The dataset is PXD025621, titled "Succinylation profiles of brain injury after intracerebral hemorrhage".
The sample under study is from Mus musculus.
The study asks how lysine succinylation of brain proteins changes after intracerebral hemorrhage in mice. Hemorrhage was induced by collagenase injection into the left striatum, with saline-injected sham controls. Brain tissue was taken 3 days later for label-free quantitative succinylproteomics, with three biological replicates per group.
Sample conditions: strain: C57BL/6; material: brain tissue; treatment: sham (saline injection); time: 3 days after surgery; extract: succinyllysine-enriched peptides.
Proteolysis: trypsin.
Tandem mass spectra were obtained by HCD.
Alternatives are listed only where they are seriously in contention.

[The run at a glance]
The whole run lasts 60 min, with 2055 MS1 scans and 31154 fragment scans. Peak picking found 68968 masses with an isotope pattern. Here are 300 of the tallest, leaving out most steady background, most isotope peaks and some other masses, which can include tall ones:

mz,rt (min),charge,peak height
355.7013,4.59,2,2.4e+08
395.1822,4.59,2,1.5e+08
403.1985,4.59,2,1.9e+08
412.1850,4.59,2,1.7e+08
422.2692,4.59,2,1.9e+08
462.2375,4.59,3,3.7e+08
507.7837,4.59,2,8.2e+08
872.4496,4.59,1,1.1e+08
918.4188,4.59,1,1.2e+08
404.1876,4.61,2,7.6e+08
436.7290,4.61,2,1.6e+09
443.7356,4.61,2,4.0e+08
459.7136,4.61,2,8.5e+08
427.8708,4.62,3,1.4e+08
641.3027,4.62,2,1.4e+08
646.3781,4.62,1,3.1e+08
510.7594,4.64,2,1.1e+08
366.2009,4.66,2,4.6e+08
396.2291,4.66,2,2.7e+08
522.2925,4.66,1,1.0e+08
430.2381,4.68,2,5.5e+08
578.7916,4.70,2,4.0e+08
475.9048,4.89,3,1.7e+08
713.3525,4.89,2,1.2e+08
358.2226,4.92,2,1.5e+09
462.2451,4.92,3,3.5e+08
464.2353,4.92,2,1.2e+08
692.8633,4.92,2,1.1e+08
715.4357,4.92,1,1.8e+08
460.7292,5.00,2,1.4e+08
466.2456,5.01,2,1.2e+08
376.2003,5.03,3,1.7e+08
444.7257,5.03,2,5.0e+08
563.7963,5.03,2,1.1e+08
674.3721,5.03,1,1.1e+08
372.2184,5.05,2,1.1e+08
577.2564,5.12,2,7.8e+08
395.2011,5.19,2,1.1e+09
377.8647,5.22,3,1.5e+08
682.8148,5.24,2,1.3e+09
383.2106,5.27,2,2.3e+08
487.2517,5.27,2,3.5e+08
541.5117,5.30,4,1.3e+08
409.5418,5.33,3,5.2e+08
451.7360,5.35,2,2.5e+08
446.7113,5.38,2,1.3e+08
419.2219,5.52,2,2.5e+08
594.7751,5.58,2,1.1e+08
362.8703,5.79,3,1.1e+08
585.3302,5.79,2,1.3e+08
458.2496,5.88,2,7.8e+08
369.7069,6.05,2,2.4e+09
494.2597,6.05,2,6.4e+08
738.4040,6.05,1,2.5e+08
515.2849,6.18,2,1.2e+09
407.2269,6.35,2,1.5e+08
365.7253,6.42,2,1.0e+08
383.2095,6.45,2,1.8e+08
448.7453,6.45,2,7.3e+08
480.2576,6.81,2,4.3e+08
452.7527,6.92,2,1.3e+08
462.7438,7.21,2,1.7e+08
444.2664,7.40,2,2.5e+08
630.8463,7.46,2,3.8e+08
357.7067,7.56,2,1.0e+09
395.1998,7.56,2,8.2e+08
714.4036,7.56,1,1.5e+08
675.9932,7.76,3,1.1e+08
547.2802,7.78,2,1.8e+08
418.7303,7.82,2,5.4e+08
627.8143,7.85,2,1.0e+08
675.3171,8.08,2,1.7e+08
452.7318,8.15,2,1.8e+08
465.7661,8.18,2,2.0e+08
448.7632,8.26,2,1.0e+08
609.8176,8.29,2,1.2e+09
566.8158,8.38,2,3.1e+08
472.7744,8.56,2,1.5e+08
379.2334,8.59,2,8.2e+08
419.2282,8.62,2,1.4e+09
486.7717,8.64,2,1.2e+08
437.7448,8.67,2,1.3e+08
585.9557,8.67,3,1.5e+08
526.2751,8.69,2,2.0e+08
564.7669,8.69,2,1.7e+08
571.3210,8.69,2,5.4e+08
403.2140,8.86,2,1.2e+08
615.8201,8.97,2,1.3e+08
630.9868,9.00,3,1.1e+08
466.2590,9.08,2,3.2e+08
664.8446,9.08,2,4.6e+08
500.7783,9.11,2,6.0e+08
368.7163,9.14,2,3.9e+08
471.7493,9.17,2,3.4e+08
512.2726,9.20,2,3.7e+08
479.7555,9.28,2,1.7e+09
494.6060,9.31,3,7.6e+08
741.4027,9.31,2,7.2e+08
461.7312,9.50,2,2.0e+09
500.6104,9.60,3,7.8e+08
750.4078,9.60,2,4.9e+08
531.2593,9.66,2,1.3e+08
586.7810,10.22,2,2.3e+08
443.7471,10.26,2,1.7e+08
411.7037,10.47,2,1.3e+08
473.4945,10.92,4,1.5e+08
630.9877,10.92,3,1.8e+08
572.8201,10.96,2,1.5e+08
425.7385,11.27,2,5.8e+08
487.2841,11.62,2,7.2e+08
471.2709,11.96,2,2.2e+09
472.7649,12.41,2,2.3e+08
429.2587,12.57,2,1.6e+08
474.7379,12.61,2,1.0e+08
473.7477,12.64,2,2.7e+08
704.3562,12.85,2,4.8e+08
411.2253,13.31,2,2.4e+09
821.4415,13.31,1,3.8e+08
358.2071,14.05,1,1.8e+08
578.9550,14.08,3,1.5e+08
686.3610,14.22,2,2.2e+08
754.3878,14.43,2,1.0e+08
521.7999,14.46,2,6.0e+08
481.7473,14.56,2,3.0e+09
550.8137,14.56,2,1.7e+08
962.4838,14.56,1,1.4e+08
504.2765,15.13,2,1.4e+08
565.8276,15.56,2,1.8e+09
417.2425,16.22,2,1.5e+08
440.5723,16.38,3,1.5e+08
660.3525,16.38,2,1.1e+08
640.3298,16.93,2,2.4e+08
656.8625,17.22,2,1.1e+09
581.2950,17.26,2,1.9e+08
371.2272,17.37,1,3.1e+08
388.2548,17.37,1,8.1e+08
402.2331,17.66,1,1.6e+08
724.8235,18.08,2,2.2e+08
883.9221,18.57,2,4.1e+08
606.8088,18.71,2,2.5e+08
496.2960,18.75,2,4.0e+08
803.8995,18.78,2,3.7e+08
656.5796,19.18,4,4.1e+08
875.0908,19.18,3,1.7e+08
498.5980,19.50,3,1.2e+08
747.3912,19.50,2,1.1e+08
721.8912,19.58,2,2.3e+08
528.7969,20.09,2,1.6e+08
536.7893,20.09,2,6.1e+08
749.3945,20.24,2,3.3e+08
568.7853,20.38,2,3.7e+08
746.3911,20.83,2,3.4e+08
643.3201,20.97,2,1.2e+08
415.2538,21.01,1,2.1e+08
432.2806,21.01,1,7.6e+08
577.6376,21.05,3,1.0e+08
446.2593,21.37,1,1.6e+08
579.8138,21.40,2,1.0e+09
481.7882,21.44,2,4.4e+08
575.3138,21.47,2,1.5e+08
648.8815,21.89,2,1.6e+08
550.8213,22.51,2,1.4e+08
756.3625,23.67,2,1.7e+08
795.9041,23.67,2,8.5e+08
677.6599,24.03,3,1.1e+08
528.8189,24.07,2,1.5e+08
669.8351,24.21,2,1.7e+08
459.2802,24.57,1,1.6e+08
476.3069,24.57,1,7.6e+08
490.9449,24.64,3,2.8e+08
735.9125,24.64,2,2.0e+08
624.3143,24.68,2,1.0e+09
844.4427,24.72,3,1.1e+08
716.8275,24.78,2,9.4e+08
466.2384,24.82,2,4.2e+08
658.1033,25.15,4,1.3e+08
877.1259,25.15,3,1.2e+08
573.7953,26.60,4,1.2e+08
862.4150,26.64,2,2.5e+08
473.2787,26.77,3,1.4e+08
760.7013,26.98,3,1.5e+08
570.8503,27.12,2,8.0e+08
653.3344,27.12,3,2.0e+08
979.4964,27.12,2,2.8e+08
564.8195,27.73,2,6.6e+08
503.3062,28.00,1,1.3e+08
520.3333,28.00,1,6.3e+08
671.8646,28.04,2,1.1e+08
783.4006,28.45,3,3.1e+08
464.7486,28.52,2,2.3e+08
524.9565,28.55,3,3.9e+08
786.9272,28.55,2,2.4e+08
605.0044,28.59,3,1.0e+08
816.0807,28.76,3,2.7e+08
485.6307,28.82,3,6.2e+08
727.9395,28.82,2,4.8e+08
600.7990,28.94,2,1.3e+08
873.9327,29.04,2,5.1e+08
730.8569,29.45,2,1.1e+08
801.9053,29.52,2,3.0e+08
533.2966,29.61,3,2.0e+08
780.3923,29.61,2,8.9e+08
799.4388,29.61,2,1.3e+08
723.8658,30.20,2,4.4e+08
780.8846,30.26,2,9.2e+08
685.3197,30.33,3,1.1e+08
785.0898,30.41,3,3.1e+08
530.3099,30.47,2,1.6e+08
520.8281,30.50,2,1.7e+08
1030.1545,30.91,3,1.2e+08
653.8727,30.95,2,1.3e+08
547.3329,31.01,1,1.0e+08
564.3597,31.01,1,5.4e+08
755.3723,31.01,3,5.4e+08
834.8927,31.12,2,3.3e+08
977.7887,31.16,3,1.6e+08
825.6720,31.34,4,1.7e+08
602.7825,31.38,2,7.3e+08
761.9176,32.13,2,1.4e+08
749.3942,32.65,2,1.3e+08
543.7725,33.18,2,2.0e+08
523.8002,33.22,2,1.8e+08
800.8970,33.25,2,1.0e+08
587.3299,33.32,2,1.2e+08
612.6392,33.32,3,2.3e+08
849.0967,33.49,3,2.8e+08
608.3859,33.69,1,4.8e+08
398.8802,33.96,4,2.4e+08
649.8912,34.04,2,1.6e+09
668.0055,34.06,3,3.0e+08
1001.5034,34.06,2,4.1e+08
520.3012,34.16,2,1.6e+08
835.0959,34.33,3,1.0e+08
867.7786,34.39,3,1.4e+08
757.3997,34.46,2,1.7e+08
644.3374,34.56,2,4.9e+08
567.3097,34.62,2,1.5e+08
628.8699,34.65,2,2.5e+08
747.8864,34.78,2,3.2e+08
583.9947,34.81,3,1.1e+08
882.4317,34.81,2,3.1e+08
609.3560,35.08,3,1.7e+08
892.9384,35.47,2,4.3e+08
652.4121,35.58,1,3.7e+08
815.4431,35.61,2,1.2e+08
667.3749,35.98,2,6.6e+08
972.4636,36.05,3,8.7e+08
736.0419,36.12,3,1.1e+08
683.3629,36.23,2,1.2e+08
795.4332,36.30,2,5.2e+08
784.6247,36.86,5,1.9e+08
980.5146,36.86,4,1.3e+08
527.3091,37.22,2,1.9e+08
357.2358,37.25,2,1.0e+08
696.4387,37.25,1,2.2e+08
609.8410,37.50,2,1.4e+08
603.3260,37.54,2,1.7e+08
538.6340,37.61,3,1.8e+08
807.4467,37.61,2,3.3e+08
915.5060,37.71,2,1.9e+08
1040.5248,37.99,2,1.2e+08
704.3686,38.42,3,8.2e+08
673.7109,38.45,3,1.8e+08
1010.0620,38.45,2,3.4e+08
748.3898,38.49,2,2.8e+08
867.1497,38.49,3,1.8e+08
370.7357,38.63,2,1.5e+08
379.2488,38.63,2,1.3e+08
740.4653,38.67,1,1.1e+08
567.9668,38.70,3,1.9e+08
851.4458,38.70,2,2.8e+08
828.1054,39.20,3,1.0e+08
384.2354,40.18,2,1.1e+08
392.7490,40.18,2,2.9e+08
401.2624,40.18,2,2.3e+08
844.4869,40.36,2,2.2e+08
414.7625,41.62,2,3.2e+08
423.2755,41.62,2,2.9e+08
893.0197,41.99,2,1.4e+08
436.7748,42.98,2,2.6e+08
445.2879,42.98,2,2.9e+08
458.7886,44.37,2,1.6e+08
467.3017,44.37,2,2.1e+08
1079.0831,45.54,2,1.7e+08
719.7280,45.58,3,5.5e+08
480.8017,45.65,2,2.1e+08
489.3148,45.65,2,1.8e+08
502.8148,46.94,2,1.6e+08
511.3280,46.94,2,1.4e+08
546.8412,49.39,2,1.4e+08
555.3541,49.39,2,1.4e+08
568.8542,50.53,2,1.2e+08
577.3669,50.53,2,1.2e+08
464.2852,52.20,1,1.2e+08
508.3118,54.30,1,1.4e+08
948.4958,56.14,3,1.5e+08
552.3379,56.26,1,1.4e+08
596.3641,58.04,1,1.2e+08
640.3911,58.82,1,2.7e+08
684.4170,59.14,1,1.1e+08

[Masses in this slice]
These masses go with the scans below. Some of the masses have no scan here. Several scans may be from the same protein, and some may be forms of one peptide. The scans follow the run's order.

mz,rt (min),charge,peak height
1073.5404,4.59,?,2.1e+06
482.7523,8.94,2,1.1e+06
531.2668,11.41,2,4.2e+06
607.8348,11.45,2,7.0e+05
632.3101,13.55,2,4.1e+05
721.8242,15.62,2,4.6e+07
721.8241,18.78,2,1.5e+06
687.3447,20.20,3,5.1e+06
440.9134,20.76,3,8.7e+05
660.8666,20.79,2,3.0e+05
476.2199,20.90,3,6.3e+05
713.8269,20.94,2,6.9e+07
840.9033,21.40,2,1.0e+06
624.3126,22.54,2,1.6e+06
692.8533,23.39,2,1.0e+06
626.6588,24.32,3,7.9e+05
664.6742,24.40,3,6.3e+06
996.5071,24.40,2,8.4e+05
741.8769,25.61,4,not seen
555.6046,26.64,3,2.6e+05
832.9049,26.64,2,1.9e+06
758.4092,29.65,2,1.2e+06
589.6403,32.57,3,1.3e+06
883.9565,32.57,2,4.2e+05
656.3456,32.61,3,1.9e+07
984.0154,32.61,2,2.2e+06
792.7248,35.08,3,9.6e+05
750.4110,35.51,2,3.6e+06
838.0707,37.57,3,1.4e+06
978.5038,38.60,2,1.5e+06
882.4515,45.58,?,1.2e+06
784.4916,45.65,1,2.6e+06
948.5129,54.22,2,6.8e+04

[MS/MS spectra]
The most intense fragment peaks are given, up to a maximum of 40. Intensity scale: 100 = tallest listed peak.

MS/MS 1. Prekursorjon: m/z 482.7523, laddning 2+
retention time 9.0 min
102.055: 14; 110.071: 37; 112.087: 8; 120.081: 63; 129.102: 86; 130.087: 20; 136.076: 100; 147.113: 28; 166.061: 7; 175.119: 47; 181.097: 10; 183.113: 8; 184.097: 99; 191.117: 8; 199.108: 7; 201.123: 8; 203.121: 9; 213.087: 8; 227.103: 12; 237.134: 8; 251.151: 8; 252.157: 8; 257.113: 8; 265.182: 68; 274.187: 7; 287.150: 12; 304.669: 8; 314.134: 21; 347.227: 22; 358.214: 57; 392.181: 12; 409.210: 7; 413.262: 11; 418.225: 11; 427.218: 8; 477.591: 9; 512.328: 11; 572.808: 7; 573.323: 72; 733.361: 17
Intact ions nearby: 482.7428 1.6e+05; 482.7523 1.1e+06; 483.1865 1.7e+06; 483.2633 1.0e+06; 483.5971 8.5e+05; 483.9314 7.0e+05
Assigned peaks:
102.055 imm. E
129.102 y1-H2O
130.087 y1-NH3
136.076 imm. Y
147.113 y1
314.134 internal PES
347.227 y3
392.181 b2
427.218 internal PESL
573.323 y5
Putative IDs:
1) YK(+100.02)PESLK (0.90)
Source protein: L-2-hydroxyglutarate dehydrogenase, mitochondrial (L2hgdh, Q91YP0)

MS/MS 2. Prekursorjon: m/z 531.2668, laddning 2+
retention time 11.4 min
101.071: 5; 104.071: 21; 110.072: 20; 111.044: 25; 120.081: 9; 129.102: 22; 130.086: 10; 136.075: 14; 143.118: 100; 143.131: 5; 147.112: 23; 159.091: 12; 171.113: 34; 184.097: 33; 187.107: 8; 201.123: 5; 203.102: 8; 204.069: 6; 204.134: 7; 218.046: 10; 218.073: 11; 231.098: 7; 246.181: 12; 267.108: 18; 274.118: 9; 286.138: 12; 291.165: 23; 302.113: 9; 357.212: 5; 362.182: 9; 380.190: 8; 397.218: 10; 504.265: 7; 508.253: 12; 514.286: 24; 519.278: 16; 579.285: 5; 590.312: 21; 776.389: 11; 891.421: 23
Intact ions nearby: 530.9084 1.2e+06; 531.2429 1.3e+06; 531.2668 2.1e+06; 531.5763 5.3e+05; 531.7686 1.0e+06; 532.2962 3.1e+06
Assigned peaks:
129.102 y1-H2O
130.086 y1-NH3
143.118 a2
147.112 y1
159.091 imm. W
171.113 b2
187.107 y2-NH3
204.134 y2
274.118 internal DW-CO
286.138 b3
291.165 y3
302.113 internal DW
380.190 y6-NH3++
519.278 y4
590.312 y5
776.389 y6
891.421 y7
Putative IDs:
1) AVDWAK(+100.02)SGK (0.99)
Source protein: Presequence protease, mitochondrial (Pitrm1, Q8K411)

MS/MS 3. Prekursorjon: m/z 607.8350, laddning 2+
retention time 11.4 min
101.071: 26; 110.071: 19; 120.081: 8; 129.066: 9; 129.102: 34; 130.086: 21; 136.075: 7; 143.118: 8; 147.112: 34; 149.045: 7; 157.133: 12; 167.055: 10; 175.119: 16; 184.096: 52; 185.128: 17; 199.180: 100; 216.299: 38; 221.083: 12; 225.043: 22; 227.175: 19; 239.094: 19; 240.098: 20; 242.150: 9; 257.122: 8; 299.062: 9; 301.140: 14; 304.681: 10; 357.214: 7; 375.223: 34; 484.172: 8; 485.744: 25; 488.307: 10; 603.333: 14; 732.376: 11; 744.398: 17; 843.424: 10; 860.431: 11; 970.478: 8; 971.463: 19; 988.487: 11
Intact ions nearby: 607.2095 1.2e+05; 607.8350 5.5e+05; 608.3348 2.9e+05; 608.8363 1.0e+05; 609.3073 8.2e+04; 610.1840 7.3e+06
Assigned peaks:
101.071 imm. Q
129.102 y1-H2O
130.086 y1-NH3
147.112 y1
199.180 a2
227.175 b2
242.150 internal IQ
257.122 internal QQ
357.214 y2-H2O
375.223 y2
485.744 y7-H2O++
488.307 y3
603.333 y4
732.376 y5
860.431 y6
970.478 y7-H2O
971.463 y7-NH3
988.487 y7
Putative IDs:
1) LIQQEDIK(+100.02)K (0.99)
Source protein: L-2-hydroxyglutarate dehydrogenase, mitochondrial (L2hgdh, Q91YP0)

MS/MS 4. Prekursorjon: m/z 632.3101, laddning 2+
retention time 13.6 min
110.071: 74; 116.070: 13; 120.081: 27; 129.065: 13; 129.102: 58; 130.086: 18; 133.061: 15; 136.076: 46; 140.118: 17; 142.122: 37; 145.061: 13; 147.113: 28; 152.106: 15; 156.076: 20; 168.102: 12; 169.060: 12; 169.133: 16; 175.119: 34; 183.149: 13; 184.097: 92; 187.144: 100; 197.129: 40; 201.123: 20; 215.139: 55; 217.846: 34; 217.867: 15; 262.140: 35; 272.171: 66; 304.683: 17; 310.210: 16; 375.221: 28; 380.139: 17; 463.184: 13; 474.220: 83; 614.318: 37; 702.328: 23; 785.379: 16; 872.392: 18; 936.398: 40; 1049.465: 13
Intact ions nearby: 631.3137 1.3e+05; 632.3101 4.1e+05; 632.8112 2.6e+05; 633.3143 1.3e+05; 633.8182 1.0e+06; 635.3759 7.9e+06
Assigned peaks:
129.102 y1-H2O
130.086 y1-NH3
147.113 y1
187.144 a2
197.129 b2-H2O
215.139 b2
262.140 y2
310.210 b3-H2O
463.184 internal SM(+15.99)K(+100.02)
474.220 y4
702.328 y5
936.398 y7
Putative IDs:
1) LTLSM(+15.99)K(+100.02)PDDK (0.99)
Source protein: Presequence protease, mitochondrial (Pitrm1, Q8K411)

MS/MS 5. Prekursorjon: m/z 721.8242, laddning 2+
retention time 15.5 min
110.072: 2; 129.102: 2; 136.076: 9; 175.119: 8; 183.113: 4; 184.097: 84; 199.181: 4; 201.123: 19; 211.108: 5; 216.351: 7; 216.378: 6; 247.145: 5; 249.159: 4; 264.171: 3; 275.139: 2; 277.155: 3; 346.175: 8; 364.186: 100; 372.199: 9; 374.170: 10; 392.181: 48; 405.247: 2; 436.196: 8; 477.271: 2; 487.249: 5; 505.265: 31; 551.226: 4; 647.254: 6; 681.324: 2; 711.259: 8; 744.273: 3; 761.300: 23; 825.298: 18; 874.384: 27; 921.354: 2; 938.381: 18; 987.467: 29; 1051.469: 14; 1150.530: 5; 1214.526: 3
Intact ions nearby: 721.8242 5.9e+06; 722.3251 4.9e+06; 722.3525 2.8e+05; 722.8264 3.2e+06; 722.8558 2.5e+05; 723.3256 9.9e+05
Assigned peaks:
136.076 imm. Y
175.119 y1
201.123 a1
249.159 internal YL-CO
277.155 internal YL
364.186 a2
372.199 y3-CH4SO
374.170 b2-H2O
392.181 b2
436.196 y3
477.271 a3
505.265 b3
551.226 y4
647.254 y5-CH4SO
711.259 y5
761.300 y6-CH4SO
825.298 y6
874.384 y7-CH4SO
921.354 y7-NH3
938.381 y7
987.467 y8-CH4SO
1051.469 y8
1150.530 y9-CH4SO
1214.526 y9
Putative IDs:
1) K(+100.02)YLLNC(+57.02)DNM(+15.99)R (0.99)
Source protein: Presequence protease, mitochondrial (Pitrm1, Q8K411)

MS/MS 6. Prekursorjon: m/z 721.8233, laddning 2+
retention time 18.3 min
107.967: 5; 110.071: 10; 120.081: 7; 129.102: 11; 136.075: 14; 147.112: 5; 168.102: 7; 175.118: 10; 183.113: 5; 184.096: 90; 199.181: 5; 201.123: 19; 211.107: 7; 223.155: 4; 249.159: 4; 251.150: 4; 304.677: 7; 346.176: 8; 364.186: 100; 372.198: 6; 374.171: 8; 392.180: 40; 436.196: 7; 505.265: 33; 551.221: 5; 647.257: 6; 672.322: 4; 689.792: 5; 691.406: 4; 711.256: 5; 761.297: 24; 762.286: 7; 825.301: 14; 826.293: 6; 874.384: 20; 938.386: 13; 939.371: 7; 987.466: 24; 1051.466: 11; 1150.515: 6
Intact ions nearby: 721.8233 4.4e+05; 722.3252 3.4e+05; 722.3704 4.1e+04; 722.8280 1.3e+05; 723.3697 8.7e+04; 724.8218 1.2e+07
The same precursor as scan 5, but 3 min later. The peaks in common include scan 5's b3, y1, y3, y4, y5, y6, y7 and y8.
Assigned peaks:
136.075 imm. Y
175.118 y1
201.123 a1
364.186 a2
372.198 y3-CH4SO
374.171 b2-H2O
392.180 b2
436.196 y3
505.265 b3
551.221 y4
647.257 y5-CH4SO
711.256 y5
761.297 y6-CH4SO
825.301 y6
874.384 y7-CH4SO
938.386 y7
987.466 y8-CH4SO
1051.466 y8
Putative IDs:
1) K(+100.02)YLLNC(+57.02)DNM(+15.99)R (0.99)
Source protein: Presequence protease, mitochondrial (Pitrm1, Q8K411)

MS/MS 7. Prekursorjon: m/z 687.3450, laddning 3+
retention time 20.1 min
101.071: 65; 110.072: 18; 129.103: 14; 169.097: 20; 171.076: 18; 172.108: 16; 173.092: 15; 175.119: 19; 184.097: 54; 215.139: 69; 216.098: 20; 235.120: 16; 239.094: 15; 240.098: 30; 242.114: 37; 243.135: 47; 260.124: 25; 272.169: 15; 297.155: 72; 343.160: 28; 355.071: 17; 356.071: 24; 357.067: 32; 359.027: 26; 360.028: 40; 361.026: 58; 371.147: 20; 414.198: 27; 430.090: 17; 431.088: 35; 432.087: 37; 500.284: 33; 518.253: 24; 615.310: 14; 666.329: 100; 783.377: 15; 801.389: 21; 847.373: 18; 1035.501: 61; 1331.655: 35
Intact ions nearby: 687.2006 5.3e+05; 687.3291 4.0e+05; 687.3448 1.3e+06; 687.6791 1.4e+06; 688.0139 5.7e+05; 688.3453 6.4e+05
Assigned peaks:
101.071 imm. Q
110.072 imm. H
175.119 y1
215.139 a2
242.114 internal STA-H2O
243.135 b2
260.124 internal STA
272.169 y2
297.155 internal PAQ
500.284 y3
518.253 y7++
615.310 y4
666.329 y10++
783.377 y5-H2O
801.389 y5
1035.501 y7
1331.655 y10
Putative IDs:
1) LEQSTAVPAQPHWDK(+100.02)PR (0.99)
Source protein: Presequence protease, mitochondrial (Pitrm1, Q8K411)

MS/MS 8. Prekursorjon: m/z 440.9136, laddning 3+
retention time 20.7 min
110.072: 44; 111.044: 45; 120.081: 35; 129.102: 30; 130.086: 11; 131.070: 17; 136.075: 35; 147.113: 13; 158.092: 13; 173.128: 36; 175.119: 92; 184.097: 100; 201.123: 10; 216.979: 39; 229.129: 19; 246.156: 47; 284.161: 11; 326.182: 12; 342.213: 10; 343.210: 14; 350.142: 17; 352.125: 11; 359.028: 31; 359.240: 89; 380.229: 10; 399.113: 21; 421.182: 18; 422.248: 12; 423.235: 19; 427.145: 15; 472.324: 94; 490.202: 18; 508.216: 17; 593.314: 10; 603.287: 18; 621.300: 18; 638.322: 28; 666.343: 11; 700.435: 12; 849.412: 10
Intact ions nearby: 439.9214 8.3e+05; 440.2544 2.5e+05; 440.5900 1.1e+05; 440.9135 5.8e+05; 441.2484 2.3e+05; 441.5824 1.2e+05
Assigned peaks:
110.072 imm. H
158.092 y1-NH3
173.128 internal SL-CO
175.119 y1
201.123 internal SL
229.129 y2-NH3
246.156 y2
342.213 y3-NH3
350.142 b3
359.240 y3
421.182 b4
472.324 y4
490.202 b5-H2O
508.216 b5
603.287 b6-H2O
621.300 b6
700.435 y5
849.412 b7
Putative IDs:
1) PDHASLK(+100.02)ILAR (0.90)
Source protein: Presequence protease, mitochondrial (Pitrm1, Q8K411)

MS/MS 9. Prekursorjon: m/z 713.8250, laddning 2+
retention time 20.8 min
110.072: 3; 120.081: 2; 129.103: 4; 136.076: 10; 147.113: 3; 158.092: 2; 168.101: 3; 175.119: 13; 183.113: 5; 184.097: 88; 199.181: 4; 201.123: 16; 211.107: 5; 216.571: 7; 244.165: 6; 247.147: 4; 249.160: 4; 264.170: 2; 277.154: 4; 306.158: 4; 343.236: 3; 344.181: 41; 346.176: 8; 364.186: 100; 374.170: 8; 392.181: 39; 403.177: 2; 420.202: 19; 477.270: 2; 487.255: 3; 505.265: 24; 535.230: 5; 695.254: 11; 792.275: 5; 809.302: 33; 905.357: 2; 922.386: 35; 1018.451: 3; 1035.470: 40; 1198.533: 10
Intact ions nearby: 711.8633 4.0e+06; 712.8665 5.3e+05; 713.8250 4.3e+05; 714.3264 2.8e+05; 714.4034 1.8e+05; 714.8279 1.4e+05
Relative to scan 6, this peptide measures about 16.00 Da lighter. Shared peaks include scan 6's b2, b3 and y1. Moved by the same mass: scan 6's y3 to 420.202, y4 to 535.230, y5 to 695.254, y6 to 809.302, y7 to 922.386.
Assigned peaks:
136.076 imm. Y
158.092 y1-NH3
175.119 y1
201.123 a1
249.160 internal YL-CO
277.154 internal YL
306.158 y2
364.186 a2
374.170 b2-H2O
392.181 b2
403.177 y3-NH3
420.202 y3
477.270 a3
487.255 b3-H2O
505.265 b3
535.230 y4
695.254 y5
792.275 y6-NH3
809.302 y6
905.357 y7-NH3
922.386 y7
1018.451 y8-NH3
1035.470 y8
1198.533 y9
Putative IDs:
1) K(+100.02)YLLNC(+57.02)DNMR (0.99)
Source protein: Presequence protease, mitochondrial (Pitrm1, Q8K411)

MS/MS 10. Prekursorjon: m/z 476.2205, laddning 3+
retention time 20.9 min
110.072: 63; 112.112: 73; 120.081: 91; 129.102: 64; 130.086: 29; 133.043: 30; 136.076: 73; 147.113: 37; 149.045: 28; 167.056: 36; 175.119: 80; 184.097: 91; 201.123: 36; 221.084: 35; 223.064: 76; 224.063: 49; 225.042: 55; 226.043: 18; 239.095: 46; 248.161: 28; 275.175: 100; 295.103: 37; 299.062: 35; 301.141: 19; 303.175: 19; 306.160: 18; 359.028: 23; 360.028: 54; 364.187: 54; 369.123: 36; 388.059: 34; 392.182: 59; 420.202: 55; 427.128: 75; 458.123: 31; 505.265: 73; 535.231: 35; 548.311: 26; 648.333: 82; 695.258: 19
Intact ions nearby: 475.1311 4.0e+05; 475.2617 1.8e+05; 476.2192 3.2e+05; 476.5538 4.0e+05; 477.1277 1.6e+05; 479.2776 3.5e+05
Same neutral mass as scan 9, at another charge and at about the same time. Shared peaks include that scan's b2, b3, y1, y2, y3, y4 and y5.
Assigned peaks:
133.043 imm. C(cam)
136.076 imm. Y
175.119 y1
201.123 a1
306.160 y2
364.187 a2
392.182 b2
420.202 y3
505.265 b3
535.231 y4
695.258 y5
Putative IDs:
1) K(+100.02)YLLNC(+57.02)DNMR (0.99)
Source protein: Presequence protease, mitochondrial (Pitrm1, Q8K411)

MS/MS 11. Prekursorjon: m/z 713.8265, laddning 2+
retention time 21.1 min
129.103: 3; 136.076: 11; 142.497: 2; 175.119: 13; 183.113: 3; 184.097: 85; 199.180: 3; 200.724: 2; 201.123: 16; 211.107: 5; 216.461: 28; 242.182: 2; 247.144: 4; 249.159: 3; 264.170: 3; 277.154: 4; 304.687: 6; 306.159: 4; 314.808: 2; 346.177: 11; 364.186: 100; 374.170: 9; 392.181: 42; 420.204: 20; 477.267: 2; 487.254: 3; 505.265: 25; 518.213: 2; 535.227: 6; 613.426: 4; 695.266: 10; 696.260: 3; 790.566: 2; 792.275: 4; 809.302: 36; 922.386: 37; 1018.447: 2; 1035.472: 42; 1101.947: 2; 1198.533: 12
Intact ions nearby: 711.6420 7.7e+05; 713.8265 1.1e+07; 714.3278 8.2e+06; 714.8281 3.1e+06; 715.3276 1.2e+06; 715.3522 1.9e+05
Same neutral mass as scan 10, in a different charge state and at about the same time. Recurring here: scan 10's b2, b3, y1, y2, y3, y4 and y5.
Assigned peaks:
136.076 imm. Y
175.119 y1
201.123 a1
249.159 internal YL-CO
277.154 internal YL
306.159 y2
364.186 a2
374.170 b2-H2O
392.181 b2
420.204 y3
477.267 a3
487.254 b3-H2O
505.265 b3
535.227 y4
695.266 y5
792.275 y6-NH3
809.302 y6
922.386 y7
1018.447 y8-NH3
1035.472 y8
1198.533 y9
Putative IDs:
1) K(+100.02)YLLNC(+57.02)DNMR (0.99)
Source protein: Presequence protease, mitochondrial (Pitrm1, Q8K411)

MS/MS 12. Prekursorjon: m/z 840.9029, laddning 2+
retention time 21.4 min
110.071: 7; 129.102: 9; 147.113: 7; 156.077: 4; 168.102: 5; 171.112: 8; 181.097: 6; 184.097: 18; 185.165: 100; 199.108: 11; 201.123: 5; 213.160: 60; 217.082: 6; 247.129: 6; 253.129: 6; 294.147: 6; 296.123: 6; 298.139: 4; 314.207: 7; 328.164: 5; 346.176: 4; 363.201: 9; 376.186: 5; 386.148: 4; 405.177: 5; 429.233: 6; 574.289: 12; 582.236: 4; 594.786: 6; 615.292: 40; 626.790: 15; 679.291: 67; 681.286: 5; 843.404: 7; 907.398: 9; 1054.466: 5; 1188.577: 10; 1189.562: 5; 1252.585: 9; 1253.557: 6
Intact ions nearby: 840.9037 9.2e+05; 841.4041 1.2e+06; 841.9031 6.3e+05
Assigned peaks:
129.102 y1-H2O
147.113 y1
171.112 internal PT-CO
181.097 internal PT-H2O
185.165 a2
199.108 internal PT
201.123 internal VT
213.160 b2
217.082 internal TD
294.147 y2
314.207 b3
328.164 internal PTF-H2O
346.176 internal PTF
376.186 internal FK(+100.02)
386.148 internal PC(+57.02)Q
405.177 y3-NH3
429.233 b4
574.289 internal PTFK(+100.02)
582.236 y4
594.786 y9-CH4SO++
615.292 y5-CH4SO
626.790 y9++
679.291 y5
843.404 y6-CH4SO
907.398 y6
1054.466 y7
1188.577 y9-CH4SO
1252.585 y9
Putative IDs:
1) LVTDPTFK(+100.02)PC(+57.02)QM(+15.99)K (0.99)
Source protein: Presequence protease, mitochondrial (Pitrm1, Q8K411)

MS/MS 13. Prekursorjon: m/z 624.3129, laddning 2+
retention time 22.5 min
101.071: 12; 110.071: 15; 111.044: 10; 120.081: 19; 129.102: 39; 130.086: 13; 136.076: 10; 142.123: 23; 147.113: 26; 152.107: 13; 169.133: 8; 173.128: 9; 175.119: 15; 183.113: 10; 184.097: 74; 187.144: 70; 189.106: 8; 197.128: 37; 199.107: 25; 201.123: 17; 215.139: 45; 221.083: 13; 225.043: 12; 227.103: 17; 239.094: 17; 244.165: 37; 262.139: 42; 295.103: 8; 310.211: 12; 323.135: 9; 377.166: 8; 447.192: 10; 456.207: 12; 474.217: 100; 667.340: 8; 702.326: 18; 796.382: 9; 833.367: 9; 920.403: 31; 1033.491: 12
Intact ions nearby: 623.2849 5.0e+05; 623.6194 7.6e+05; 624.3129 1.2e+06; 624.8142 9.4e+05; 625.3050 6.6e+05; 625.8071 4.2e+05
Compared with scan 4, the neutral mass is about 15.99 Da lighter. The peaks in common include that scan's b2, y1, y2, y4 and y5. Shifted by that mass: that scan's y7 to 920.403.
Assigned peaks:
129.102 y1-H2O
130.086 y1-NH3
147.113 y1
173.128 internal LS-CO
183.113 internal LS-H2O
187.144 a2
197.128 b2-H2O
201.123 internal LS
215.139 b2
262.139 y2
310.211 b3-H2O
377.166 y3
447.192 internal SMK(+100.02)
456.207 y4-H2O
474.217 y4
702.326 y5
833.367 y6
920.403 y7
1033.491 y8
Putative IDs:
1) LTLSMK(+100.02)PDDK (0.99)
Source protein: Presequence protease, mitochondrial (Pitrm1, Q8K411)

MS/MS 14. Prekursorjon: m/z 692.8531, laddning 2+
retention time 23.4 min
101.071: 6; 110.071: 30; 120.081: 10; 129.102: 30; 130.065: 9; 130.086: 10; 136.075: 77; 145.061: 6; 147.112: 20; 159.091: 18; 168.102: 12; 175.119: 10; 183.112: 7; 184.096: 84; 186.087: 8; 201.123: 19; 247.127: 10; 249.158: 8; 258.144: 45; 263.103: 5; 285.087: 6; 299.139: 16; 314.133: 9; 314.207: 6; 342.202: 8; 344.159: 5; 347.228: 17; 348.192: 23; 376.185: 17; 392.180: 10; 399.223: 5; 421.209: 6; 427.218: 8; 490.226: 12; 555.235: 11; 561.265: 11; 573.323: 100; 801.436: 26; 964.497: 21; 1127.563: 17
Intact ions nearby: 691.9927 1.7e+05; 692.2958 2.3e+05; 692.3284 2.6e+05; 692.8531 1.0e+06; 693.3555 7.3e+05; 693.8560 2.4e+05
Against scan 1, the neutral mass is about 420.20 Da heavier. Shared peaks include scan 1's y1, y3 and y5.
Assigned peaks:
129.102 y1-H2O
130.086 y1-NH3
136.075 imm. Y
145.061 b2
147.112 y1
183.112 internal SL-H2O
201.123 internal SL
258.144 b3
314.133 internal PES
347.228 y3
392.180 internal YK(+100.02)
421.209 b4
427.218 internal PESL
573.323 y5
801.436 y6
964.497 y7
1127.563 y8
Putative IDs:
1) SGIYYK(+100.02)PESLK (0.90)
Source protein: L-2-hydroxyglutarate dehydrogenase, mitochondrial (L2hgdh, Q91YP0)

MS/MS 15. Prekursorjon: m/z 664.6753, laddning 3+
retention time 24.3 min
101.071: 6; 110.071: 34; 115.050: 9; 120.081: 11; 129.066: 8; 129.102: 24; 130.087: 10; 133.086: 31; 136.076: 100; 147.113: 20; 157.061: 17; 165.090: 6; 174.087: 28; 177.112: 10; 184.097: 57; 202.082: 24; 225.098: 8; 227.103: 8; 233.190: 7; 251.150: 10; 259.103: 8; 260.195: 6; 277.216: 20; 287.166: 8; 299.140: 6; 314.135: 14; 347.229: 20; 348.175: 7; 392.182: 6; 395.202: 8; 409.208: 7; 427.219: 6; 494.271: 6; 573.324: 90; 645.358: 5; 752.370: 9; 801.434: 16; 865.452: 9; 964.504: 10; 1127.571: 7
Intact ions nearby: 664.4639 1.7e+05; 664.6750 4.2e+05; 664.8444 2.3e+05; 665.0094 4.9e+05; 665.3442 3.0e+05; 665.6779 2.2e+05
Against scan 14, this peptide measures about 607.31 Da heavier. Recurring here: that scan's y1, y3, y5, y6, y7 and y8. Shifted by that mass: that scan's b2 to 752.370 (b8 here), b3 to 865.452 (b9 here).
Assigned peaks:
110.071 imm. H
129.102 y1-H2O
130.087 y1-NH3
136.076 imm. Y
147.113 y1
174.087 a2
202.082 b2
225.098 internal HS
227.103 internal PE
251.150 internal IH
259.103 b3
260.195 y2
287.166 y5++
314.135 internal PES
347.229 y3
348.175 b7++
392.182 internal YK(+100.02)
395.202 internal IHSG
427.219 internal PESL
573.324 y5
752.370 b8
801.434 y6
865.452 b9
964.504 y7
1127.571 y8
Putative IDs:
1) NSGVIHSGIYYK(+100.02)PESLK (0.90)
Source protein: L-2-hydroxyglutarate dehydrogenase, mitochondrial (L2hgdh, Q91YP0)

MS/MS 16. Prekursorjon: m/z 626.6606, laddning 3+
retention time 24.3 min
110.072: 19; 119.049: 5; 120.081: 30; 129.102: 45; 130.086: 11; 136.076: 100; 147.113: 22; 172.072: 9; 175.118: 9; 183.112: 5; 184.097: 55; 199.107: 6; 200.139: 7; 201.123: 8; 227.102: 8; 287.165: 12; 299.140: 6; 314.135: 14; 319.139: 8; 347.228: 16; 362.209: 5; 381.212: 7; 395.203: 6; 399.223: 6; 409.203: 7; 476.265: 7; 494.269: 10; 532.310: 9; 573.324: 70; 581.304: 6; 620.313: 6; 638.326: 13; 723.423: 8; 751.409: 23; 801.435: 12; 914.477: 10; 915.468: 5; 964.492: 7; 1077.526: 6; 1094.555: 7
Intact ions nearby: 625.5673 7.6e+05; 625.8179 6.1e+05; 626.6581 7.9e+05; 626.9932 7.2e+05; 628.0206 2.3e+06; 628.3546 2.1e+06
Relative to scan 15, this peptide measures about 114.04 Da lighter. Recurring here: that scan's y1, y3, y5, y5++, y6 and y7. Moved by the same mass: that scan's b8 to 638.326 (b7 here), b9 to 751.409 (b8 here).
Assigned peaks:
110.072 imm. H
129.102 y1-H2O
130.086 y1-NH3
136.076 imm. Y
147.113 y1
183.112 internal SL-H2O
199.107 internal PE-CO
201.123 internal SL
227.102 internal PE
287.165 y5++
314.135 internal PES
347.228 y3
395.203 internal IHSG
494.269 b5
573.324 y5
581.304 b6
620.313 b7-H2O
638.326 b7
751.409 b8
801.435 y6
914.477 b9
964.492 y7
1077.526 b10
Putative IDs:
1) SGVIHSGIYYK(+100.02)PESLK (0.90)
Source protein: L-2-hydroxyglutarate dehydrogenase, mitochondrial (L2hgdh, Q91YP0)

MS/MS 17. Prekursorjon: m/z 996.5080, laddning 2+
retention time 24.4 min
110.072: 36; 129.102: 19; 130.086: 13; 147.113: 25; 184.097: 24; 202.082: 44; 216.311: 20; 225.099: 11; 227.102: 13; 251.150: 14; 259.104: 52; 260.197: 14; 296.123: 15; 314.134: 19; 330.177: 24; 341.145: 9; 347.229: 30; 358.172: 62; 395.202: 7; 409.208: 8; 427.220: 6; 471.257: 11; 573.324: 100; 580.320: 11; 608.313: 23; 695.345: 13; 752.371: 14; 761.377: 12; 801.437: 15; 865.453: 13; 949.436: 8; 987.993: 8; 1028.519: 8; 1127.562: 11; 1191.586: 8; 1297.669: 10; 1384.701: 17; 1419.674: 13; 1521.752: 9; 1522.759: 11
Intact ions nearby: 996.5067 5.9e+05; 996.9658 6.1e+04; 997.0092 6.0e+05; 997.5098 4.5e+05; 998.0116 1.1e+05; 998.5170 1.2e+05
Same neutral mass as scan 15, at another charge and at about the same time. The peaks in common include that scan's b8, b9, y1, y2, y3, y5, y6 and y8.
Assigned peaks:
110.072 imm. H
129.102 y1-H2O
130.086 y1-NH3
147.113 y1
202.082 b2
225.099 internal HS
227.102 internal PE
251.150 internal IH
259.104 b3
260.197 y2
296.123 internal PES-H2O
314.134 internal PES
330.177 a4
341.145 b4-NH3
347.229 y3
358.172 b4
395.202 internal IHSG
427.220 internal PESL
471.257 b5
573.324 y5
580.320 a6
608.313 b6
695.345 b7
752.371 b8
761.377 y12++
801.437 y6
865.453 b9
987.993 p-NH3++
1028.519 b10
1127.562 y8
1191.586 b11
1297.669 y10
1384.701 y11
1521.752 y12
1522.759 y12 M+1
Putative IDs:
1) NSGVIHSGIYYK(+100.02)PESLK (0.90)
Source protein: L-2-hydroxyglutarate dehydrogenase, mitochondrial (L2hgdh, Q91YP0)

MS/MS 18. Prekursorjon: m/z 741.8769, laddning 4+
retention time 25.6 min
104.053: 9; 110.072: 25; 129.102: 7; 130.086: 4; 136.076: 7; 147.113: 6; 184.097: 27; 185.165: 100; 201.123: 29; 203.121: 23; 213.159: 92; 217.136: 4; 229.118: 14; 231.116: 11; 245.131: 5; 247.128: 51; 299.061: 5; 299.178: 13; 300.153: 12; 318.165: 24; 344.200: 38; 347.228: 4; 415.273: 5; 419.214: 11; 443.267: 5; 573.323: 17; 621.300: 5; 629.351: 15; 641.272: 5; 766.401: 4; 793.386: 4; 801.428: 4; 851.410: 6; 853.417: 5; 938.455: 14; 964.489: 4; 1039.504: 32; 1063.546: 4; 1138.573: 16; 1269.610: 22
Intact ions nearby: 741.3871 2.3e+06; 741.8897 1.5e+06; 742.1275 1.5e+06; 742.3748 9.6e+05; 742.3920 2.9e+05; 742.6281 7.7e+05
Relative to scan 15, this peptide measures about 972.47 Da heavier. The peaks in common include that scan's y1, y3, y5, y6 and y7.
Assigned peaks:
110.072 imm. H
129.102 y1-H2O
130.086 y1-NH3
136.076 imm. Y
147.113 y1
201.123 a2
229.118 b2
300.153 b3
347.228 y3
573.323 y5
801.428 y6
851.410 y22+++
964.489 y7
Putative IDs:
1) DLALHQTGHNSGVIHSGIYYK(+100.02)PESLK (0.90)
Source protein: L-2-hydroxyglutarate dehydrogenase, mitochondrial (L2hgdh, Q91YP0)

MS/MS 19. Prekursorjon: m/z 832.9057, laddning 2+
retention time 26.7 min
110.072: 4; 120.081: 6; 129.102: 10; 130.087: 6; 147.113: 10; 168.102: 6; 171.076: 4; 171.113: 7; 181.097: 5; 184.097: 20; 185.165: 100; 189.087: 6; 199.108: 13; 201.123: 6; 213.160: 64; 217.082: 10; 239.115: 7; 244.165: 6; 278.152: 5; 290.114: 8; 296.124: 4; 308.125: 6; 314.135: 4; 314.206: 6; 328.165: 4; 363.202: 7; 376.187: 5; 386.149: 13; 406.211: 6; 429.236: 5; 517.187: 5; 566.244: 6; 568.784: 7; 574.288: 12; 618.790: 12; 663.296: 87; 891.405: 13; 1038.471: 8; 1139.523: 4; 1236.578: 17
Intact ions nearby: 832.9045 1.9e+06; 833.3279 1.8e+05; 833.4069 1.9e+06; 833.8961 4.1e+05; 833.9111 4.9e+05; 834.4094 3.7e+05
Compared with scan 12, this peptide measures about 15.99 Da lighter. Shared peaks include that scan's b2, b3, b4 and y1. Shifted by that mass: scan 12's y2 to 278.152, y4 to 566.244, y5 to 663.296, y6 to 891.405, y7 to 1038.471.
Assigned peaks:
120.081 imm. F
129.102 y1-H2O
130.087 y1-NH3
147.113 y1
171.113 internal PT-CO
181.097 internal PT-H2O
185.165 a2
189.087 internal TD-CO
199.108 internal PT
201.123 internal VT
213.160 b2
217.082 internal TD
278.152 y2
296.124 internal TDP-H2O
314.135 internal TDP
314.206 b3
376.187 internal FK(+100.02)
386.149 internal PC(+57.02)Q
406.211 y3
429.236 b4
517.187 internal PC(+57.02)QM
566.244 y4
574.288 internal PTFK(+100.02)
618.790 y9++
663.296 y5
891.405 y6
1038.471 y7
1139.523 y8
1236.578 y9
Putative IDs:
1) LVTDPTFK(+100.02)PC(+57.02)QMK (0.99)
Source protein: Presequence protease, mitochondrial (Pitrm1, Q8K411)

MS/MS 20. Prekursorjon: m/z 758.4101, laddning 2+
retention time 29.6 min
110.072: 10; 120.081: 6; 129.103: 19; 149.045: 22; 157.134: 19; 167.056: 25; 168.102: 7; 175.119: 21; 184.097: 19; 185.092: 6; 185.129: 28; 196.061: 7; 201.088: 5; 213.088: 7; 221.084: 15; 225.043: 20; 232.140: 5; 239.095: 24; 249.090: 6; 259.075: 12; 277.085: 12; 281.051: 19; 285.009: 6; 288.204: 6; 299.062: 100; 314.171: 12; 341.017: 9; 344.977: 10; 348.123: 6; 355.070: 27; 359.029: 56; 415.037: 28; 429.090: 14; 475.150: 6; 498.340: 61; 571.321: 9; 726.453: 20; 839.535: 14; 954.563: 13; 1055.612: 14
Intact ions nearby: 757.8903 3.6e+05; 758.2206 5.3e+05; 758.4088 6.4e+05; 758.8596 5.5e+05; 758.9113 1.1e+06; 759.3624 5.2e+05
Assigned peaks:
157.134 a2
175.119 y1
185.129 b2
288.204 y2
314.171 b3
348.123 internal AEM(+15.99)
498.340 y4
726.453 y5
839.535 y6
954.563 y7
1055.612 y8
Putative IDs:
1) IAEM(+15.99)TDIK(+100.02)PILR (0.99)
Source protein: Presequence protease, mitochondrial (Pitrm1, Q8K411)

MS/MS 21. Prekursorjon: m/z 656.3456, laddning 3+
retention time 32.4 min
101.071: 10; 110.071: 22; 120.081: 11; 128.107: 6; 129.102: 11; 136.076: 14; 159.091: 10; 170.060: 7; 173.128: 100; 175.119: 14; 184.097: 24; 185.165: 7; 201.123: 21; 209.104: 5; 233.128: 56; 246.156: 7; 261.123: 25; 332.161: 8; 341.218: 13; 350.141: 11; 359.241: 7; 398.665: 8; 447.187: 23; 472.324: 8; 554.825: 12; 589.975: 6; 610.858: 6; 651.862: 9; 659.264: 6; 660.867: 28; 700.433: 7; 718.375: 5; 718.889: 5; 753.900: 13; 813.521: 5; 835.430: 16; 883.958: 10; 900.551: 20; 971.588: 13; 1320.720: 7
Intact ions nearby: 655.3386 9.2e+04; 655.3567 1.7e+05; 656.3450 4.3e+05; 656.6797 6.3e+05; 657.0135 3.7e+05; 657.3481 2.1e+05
Relative to scan 8, the neutral mass is about 646.30 Da heavier. The peaks in common include scan 8's y1, y2, y3, y4 and y5.
Assigned peaks:
110.071 imm. H
136.076 imm. Y
173.128 a2
175.119 y1
201.123 b2
209.104 internal HA
233.128 internal PY-CO
246.156 y2
261.123 internal PY
332.161 internal PYA
359.241 y3
447.187 internal PYAD
472.324 y4
554.825 y9++
651.862 y11-H2O++
659.264 internal PYADPD
660.867 y11++
700.433 y5
718.375 y12++
753.900 y13++
813.521 y6
835.430 y14++
883.958 y15++
900.551 y7
971.588 y8
1320.720 y11
Putative IDs:
1) TVPYADPDHASLK(+100.02)ILAR (0.99)
Source protein: Presequence protease, mitochondrial (Pitrm1, Q8K411)

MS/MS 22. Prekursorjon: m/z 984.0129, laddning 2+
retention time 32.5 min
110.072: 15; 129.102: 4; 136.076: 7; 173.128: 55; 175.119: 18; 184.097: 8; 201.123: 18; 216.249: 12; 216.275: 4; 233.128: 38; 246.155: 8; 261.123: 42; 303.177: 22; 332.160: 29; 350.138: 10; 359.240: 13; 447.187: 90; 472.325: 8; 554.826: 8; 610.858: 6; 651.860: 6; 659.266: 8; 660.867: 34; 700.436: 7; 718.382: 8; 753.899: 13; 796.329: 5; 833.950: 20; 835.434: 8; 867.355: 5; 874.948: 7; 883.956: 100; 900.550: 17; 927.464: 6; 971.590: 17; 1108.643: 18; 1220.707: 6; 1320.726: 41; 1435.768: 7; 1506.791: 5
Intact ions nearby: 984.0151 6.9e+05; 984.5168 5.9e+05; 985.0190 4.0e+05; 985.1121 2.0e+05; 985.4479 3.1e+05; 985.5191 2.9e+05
Same neutral mass as scan 21, in a different charge state and at about the same time. The peaks in common include that scan's y8, y9++, y11, y11++, y12++, y13++, y14++ and y15++.
Assigned peaks:
110.072 imm. H
136.076 imm. Y
173.128 a2
175.119 y1
201.123 b2
233.128 internal PY-CO
246.155 y2
261.123 internal PY
332.160 internal PYA
359.240 y3
447.187 internal PYAD
472.325 y4
554.826 y9++
651.860 y11-H2O++
659.266 internal PYADPD
660.867 y11++
700.436 y5
718.382 y12++
753.899 y13++
835.434 y14++
874.948 y15-H2O++
883.956 y15++
900.550 y7
971.590 y8
1108.643 y9
1320.726 y11
1506.791 y13
Putative IDs:
1) TVPYADPDHASLK(+100.02)ILAR (0.99)
Source protein: Presequence protease, mitochondrial (Pitrm1, Q8K411)

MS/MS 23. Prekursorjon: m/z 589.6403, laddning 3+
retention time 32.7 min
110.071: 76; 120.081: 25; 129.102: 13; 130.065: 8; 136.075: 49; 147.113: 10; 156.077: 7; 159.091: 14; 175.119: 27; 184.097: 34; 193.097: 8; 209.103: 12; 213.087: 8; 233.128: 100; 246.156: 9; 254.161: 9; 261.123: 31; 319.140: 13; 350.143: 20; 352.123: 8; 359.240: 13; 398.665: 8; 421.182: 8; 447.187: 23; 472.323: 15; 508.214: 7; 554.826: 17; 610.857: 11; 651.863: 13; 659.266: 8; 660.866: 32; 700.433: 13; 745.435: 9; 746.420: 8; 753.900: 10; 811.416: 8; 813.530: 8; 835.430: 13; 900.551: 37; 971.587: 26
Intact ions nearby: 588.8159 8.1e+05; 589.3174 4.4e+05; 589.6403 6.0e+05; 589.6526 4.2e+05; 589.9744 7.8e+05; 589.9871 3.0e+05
Against scan 22, the neutral mass is about 200.11 Da lighter. The peaks in common include that scan's y4, y5, y7, y8, y9++, y11++, y13++ and y14++.
Assigned peaks:
110.071 imm. H
136.075 imm. Y
175.119 y1
209.103 internal HA
213.087 internal DP
233.128 a2
246.156 y2
261.123 b2
350.143 internal PDH
359.240 y3
398.665 b7++
421.182 internal PDHA
447.187 b4
472.323 y4
508.214 internal PDHAS
554.826 y9++
651.863 y11-H2O++
659.266 b6
660.866 y11++
700.433 y5
753.900 y13++
835.430 y14++
900.551 y7
971.587 y8
Putative IDs:
1) PYADPDHASLK(+100.02)ILAR (0.90)
Source protein: Presequence protease, mitochondrial (Pitrm1, Q8K411)

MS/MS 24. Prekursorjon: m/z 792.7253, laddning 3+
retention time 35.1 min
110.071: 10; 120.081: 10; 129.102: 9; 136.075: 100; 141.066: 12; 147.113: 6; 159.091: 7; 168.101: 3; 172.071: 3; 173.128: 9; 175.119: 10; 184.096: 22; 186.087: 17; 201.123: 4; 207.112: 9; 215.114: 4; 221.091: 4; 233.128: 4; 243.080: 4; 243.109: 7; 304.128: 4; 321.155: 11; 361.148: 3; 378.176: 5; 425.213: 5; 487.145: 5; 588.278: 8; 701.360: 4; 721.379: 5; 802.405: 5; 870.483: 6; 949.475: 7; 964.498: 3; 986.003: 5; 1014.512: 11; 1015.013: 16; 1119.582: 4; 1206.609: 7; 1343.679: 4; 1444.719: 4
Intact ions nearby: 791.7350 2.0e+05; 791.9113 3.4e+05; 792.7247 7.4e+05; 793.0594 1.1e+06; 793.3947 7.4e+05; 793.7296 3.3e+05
Assigned peaks:
110.071 imm. H
120.081 imm. F
136.075 imm. Y
172.071 internal GGG
175.119 y1
186.087 b3
221.091 internal YG
243.109 internal GGGA
321.155 y2-NH3
425.213 y3
588.278 y4
701.360 y5
802.405 y6
949.475 y7
986.003 y17++
1014.512 y18++
1015.013 y18++ M+1
1119.582 y9
1206.609 y10
1343.679 y11
1444.719 y12
Putative IDs:
1) GGAYGGGAK(+100.02)LTHSGIFTLYSYR (0.99)
Source protein: Presequence protease, mitochondrial (Pitrm1, Q8K411)

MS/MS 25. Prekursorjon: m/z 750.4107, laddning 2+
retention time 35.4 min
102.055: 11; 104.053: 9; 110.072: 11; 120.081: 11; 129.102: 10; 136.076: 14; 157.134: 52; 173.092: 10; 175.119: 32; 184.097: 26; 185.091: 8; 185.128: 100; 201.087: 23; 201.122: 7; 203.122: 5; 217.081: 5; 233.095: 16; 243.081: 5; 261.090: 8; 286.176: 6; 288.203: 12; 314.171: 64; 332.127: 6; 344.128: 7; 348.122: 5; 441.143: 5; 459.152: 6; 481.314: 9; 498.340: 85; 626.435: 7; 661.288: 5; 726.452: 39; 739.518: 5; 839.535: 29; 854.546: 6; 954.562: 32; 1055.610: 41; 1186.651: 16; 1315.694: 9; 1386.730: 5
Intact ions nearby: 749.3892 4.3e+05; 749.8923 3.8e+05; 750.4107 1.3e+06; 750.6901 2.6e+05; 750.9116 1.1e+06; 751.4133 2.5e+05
Against scan 20, the neutral mass is about 16.00 Da lighter. The peaks in common include scan 20's b3, y1, y2, y4, y5, y6, y7 and y8.
Assigned peaks:
102.055 imm. E
104.053 imm. M
157.134 a2
173.092 internal AE-CO
175.119 y1
185.128 b2
201.087 internal AE
217.081 internal TD
233.095 internal MT
243.081 internal EM-H2O
261.090 internal EM
286.176 a3
288.203 y2
314.171 b3
332.127 internal AEM
348.122 internal MTD
481.314 y4-NH3
498.340 y4
661.288 b6
726.452 y5
839.535 y6
954.562 y7
1055.610 y8
1186.651 y9
1315.694 y10
1386.730 y11
Putative IDs:
1) IAEMTDIK(+100.02)PILR (0.99)
Source protein: Presequence protease, mitochondrial (Pitrm1, Q8K411)

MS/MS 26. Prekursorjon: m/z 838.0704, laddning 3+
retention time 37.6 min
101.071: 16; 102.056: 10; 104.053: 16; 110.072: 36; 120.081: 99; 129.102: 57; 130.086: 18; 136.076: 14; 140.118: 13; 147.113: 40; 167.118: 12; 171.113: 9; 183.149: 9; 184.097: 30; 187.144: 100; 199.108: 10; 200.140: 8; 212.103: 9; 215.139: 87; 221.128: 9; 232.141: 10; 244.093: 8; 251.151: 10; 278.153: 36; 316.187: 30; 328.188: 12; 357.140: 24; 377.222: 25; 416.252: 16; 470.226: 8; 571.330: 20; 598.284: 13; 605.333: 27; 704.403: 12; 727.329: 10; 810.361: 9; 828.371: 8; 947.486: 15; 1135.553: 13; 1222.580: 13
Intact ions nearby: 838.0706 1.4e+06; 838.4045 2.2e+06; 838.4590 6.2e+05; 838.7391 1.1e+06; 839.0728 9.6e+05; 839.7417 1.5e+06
Assigned peaks:
101.071 imm. Q
102.056 imm. E
104.053 imm. M
120.081 imm. F
129.102 y1-H2O
130.086 y1-NH3
147.113 y1
171.113 internal TP-CO
187.144 a2
199.108 internal TP
215.139 b2
244.093 internal DQ
278.153 y2
316.187 b3
328.188 internal VK(+100.02)
357.140 internal PSGD
377.222 y3
470.226 internal PSGDL
598.284 internal PSGDLQ
605.333 y4
704.403 y5
947.486 y7
1135.553 y9
1222.580 y10
Putative IDs:
1) TLTPSGDLQETFSGMDQVK(+100.02)VMK (0.90)
Source protein: Presequence protease, mitochondrial (Pitrm1, Q8K411)

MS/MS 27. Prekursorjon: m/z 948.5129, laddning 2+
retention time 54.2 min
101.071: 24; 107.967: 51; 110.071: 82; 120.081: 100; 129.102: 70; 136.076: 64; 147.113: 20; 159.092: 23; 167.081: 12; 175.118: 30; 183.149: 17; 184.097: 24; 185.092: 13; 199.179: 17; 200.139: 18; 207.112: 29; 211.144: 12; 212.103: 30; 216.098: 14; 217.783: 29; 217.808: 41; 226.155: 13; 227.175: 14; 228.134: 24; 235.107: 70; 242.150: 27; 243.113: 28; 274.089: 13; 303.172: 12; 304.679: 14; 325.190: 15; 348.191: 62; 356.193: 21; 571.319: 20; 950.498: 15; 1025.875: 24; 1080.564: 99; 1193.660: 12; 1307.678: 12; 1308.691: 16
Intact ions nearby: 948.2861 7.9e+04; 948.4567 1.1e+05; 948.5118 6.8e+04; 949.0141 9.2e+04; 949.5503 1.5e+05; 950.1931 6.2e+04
Assigned peaks:
101.071 imm. Q
120.081 imm. F
159.092 imm. W
175.118 y1
207.112 a2
235.107 b2
325.190 internal NIP
348.191 b3
356.193 internal IQN
571.319 b5-H2O
1080.564 y9
1193.660 y10
1307.678 y11
1308.691 y11 M+1
Putative IDs:
1) SFIIQNIPGFWVTAFR (0.90)
Source protein: Testis-specific Y-encoded-like protein 4 (Tspyl4, Q8VD63)

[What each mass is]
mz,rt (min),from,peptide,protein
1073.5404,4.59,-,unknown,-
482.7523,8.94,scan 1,YK(+100.02)PESLK,L2hgdh
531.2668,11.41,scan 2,AVDWAK(+100.02)SGK,Pitrm1
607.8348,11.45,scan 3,LIQQEDIK(+100.02)K,L2hgdh
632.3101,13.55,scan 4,LTLSM(+15.99)K(+100.02)PDDK,Pitrm1
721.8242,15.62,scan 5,K(+100.02)YLLNC(+57.02)DNM(+15.99)R,Pitrm1
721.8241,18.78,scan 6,K(+100.02)YLLNC(+57.02)DNM(+15.99)R,Pitrm1
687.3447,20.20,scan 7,LEQSTAVPAQPHWDK(+100.02)PR,Pitrm1
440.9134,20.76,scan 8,PDHASLK(+100.02)ILAR,Pitrm1
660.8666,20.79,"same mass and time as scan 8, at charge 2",PDHASLK(+100.02)ILAR,Pitrm1
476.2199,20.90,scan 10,K(+100.02)YLLNC(+57.02)DNMR,Pitrm1
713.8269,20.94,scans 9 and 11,K(+100.02)YLLNC(+57.02)DNMR,Pitrm1
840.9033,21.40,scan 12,LVTDPTFK(+100.02)PC(+57.02)QM(+15.99)K,Pitrm1
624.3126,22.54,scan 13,LTLSMK(+100.02)PDDK,Pitrm1
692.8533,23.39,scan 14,SGIYYK(+100.02)PESLK,L2hgdh
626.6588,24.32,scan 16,SGVIHSGIYYK(+100.02)PESLK,L2hgdh
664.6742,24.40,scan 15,NSGVIHSGIYYK(+100.02)PESLK,L2hgdh
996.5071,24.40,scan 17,NSGVIHSGIYYK(+100.02)PESLK,L2hgdh
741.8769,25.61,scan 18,DLALHQTGHNSGVIHSGIYYK(+100.02)PESLK,L2hgdh
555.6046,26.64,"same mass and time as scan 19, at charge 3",LVTDPTFK(+100.02)PC(+57.02)QMK,Pitrm1
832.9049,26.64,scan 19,LVTDPTFK(+100.02)PC(+57.02)QMK,Pitrm1
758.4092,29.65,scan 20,IAEM(+15.99)TDIK(+100.02)PILR,Pitrm1
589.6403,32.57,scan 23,PYADPDHASLK(+100.02)ILAR,Pitrm1
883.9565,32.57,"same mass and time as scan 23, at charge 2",PYADPDHASLK(+100.02)ILAR,Pitrm1
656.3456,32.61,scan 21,TVPYADPDHASLK(+100.02)ILAR,Pitrm1
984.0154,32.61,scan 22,TVPYADPDHASLK(+100.02)ILAR,Pitrm1
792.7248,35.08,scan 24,GGAYGGGAK(+100.02)LTHSGIFTLYSYR,Pitrm1
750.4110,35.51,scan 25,IAEMTDIK(+100.02)PILR,Pitrm1
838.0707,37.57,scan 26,TLTPSGDLQETFSGMDQVK(+100.02)VMK,Pitrm1
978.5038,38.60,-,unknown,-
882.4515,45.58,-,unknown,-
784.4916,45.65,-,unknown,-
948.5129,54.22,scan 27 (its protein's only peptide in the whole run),SFIIQNIPGFWVTAFR,Tspyl4 (rests on one peptide)

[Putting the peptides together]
- Scans 1, 3, 14, 15, 16, 17 and 18: 6 peptides of L-2-hydroxyglutarate dehydrogenase, mitochondrial (L2hgdh, Q91YP0). These scans cover residues 85-110 and 167-175 of its 464 residues.
- Scans 2, 4, 5, 6, 7, 8, 9, 10, 11, 12, 13, 19, 20, 21, 22, 23, 24, 25 and 26: 11 peptides of Presequence protease, mitochondrial (Pitrm1, Q8K411). These scans cover residues 291-307, 500-509, 729-750, 752-763, 770-779, 841-853, 871-887, 902-923 and 937-945 of its 1036 residues.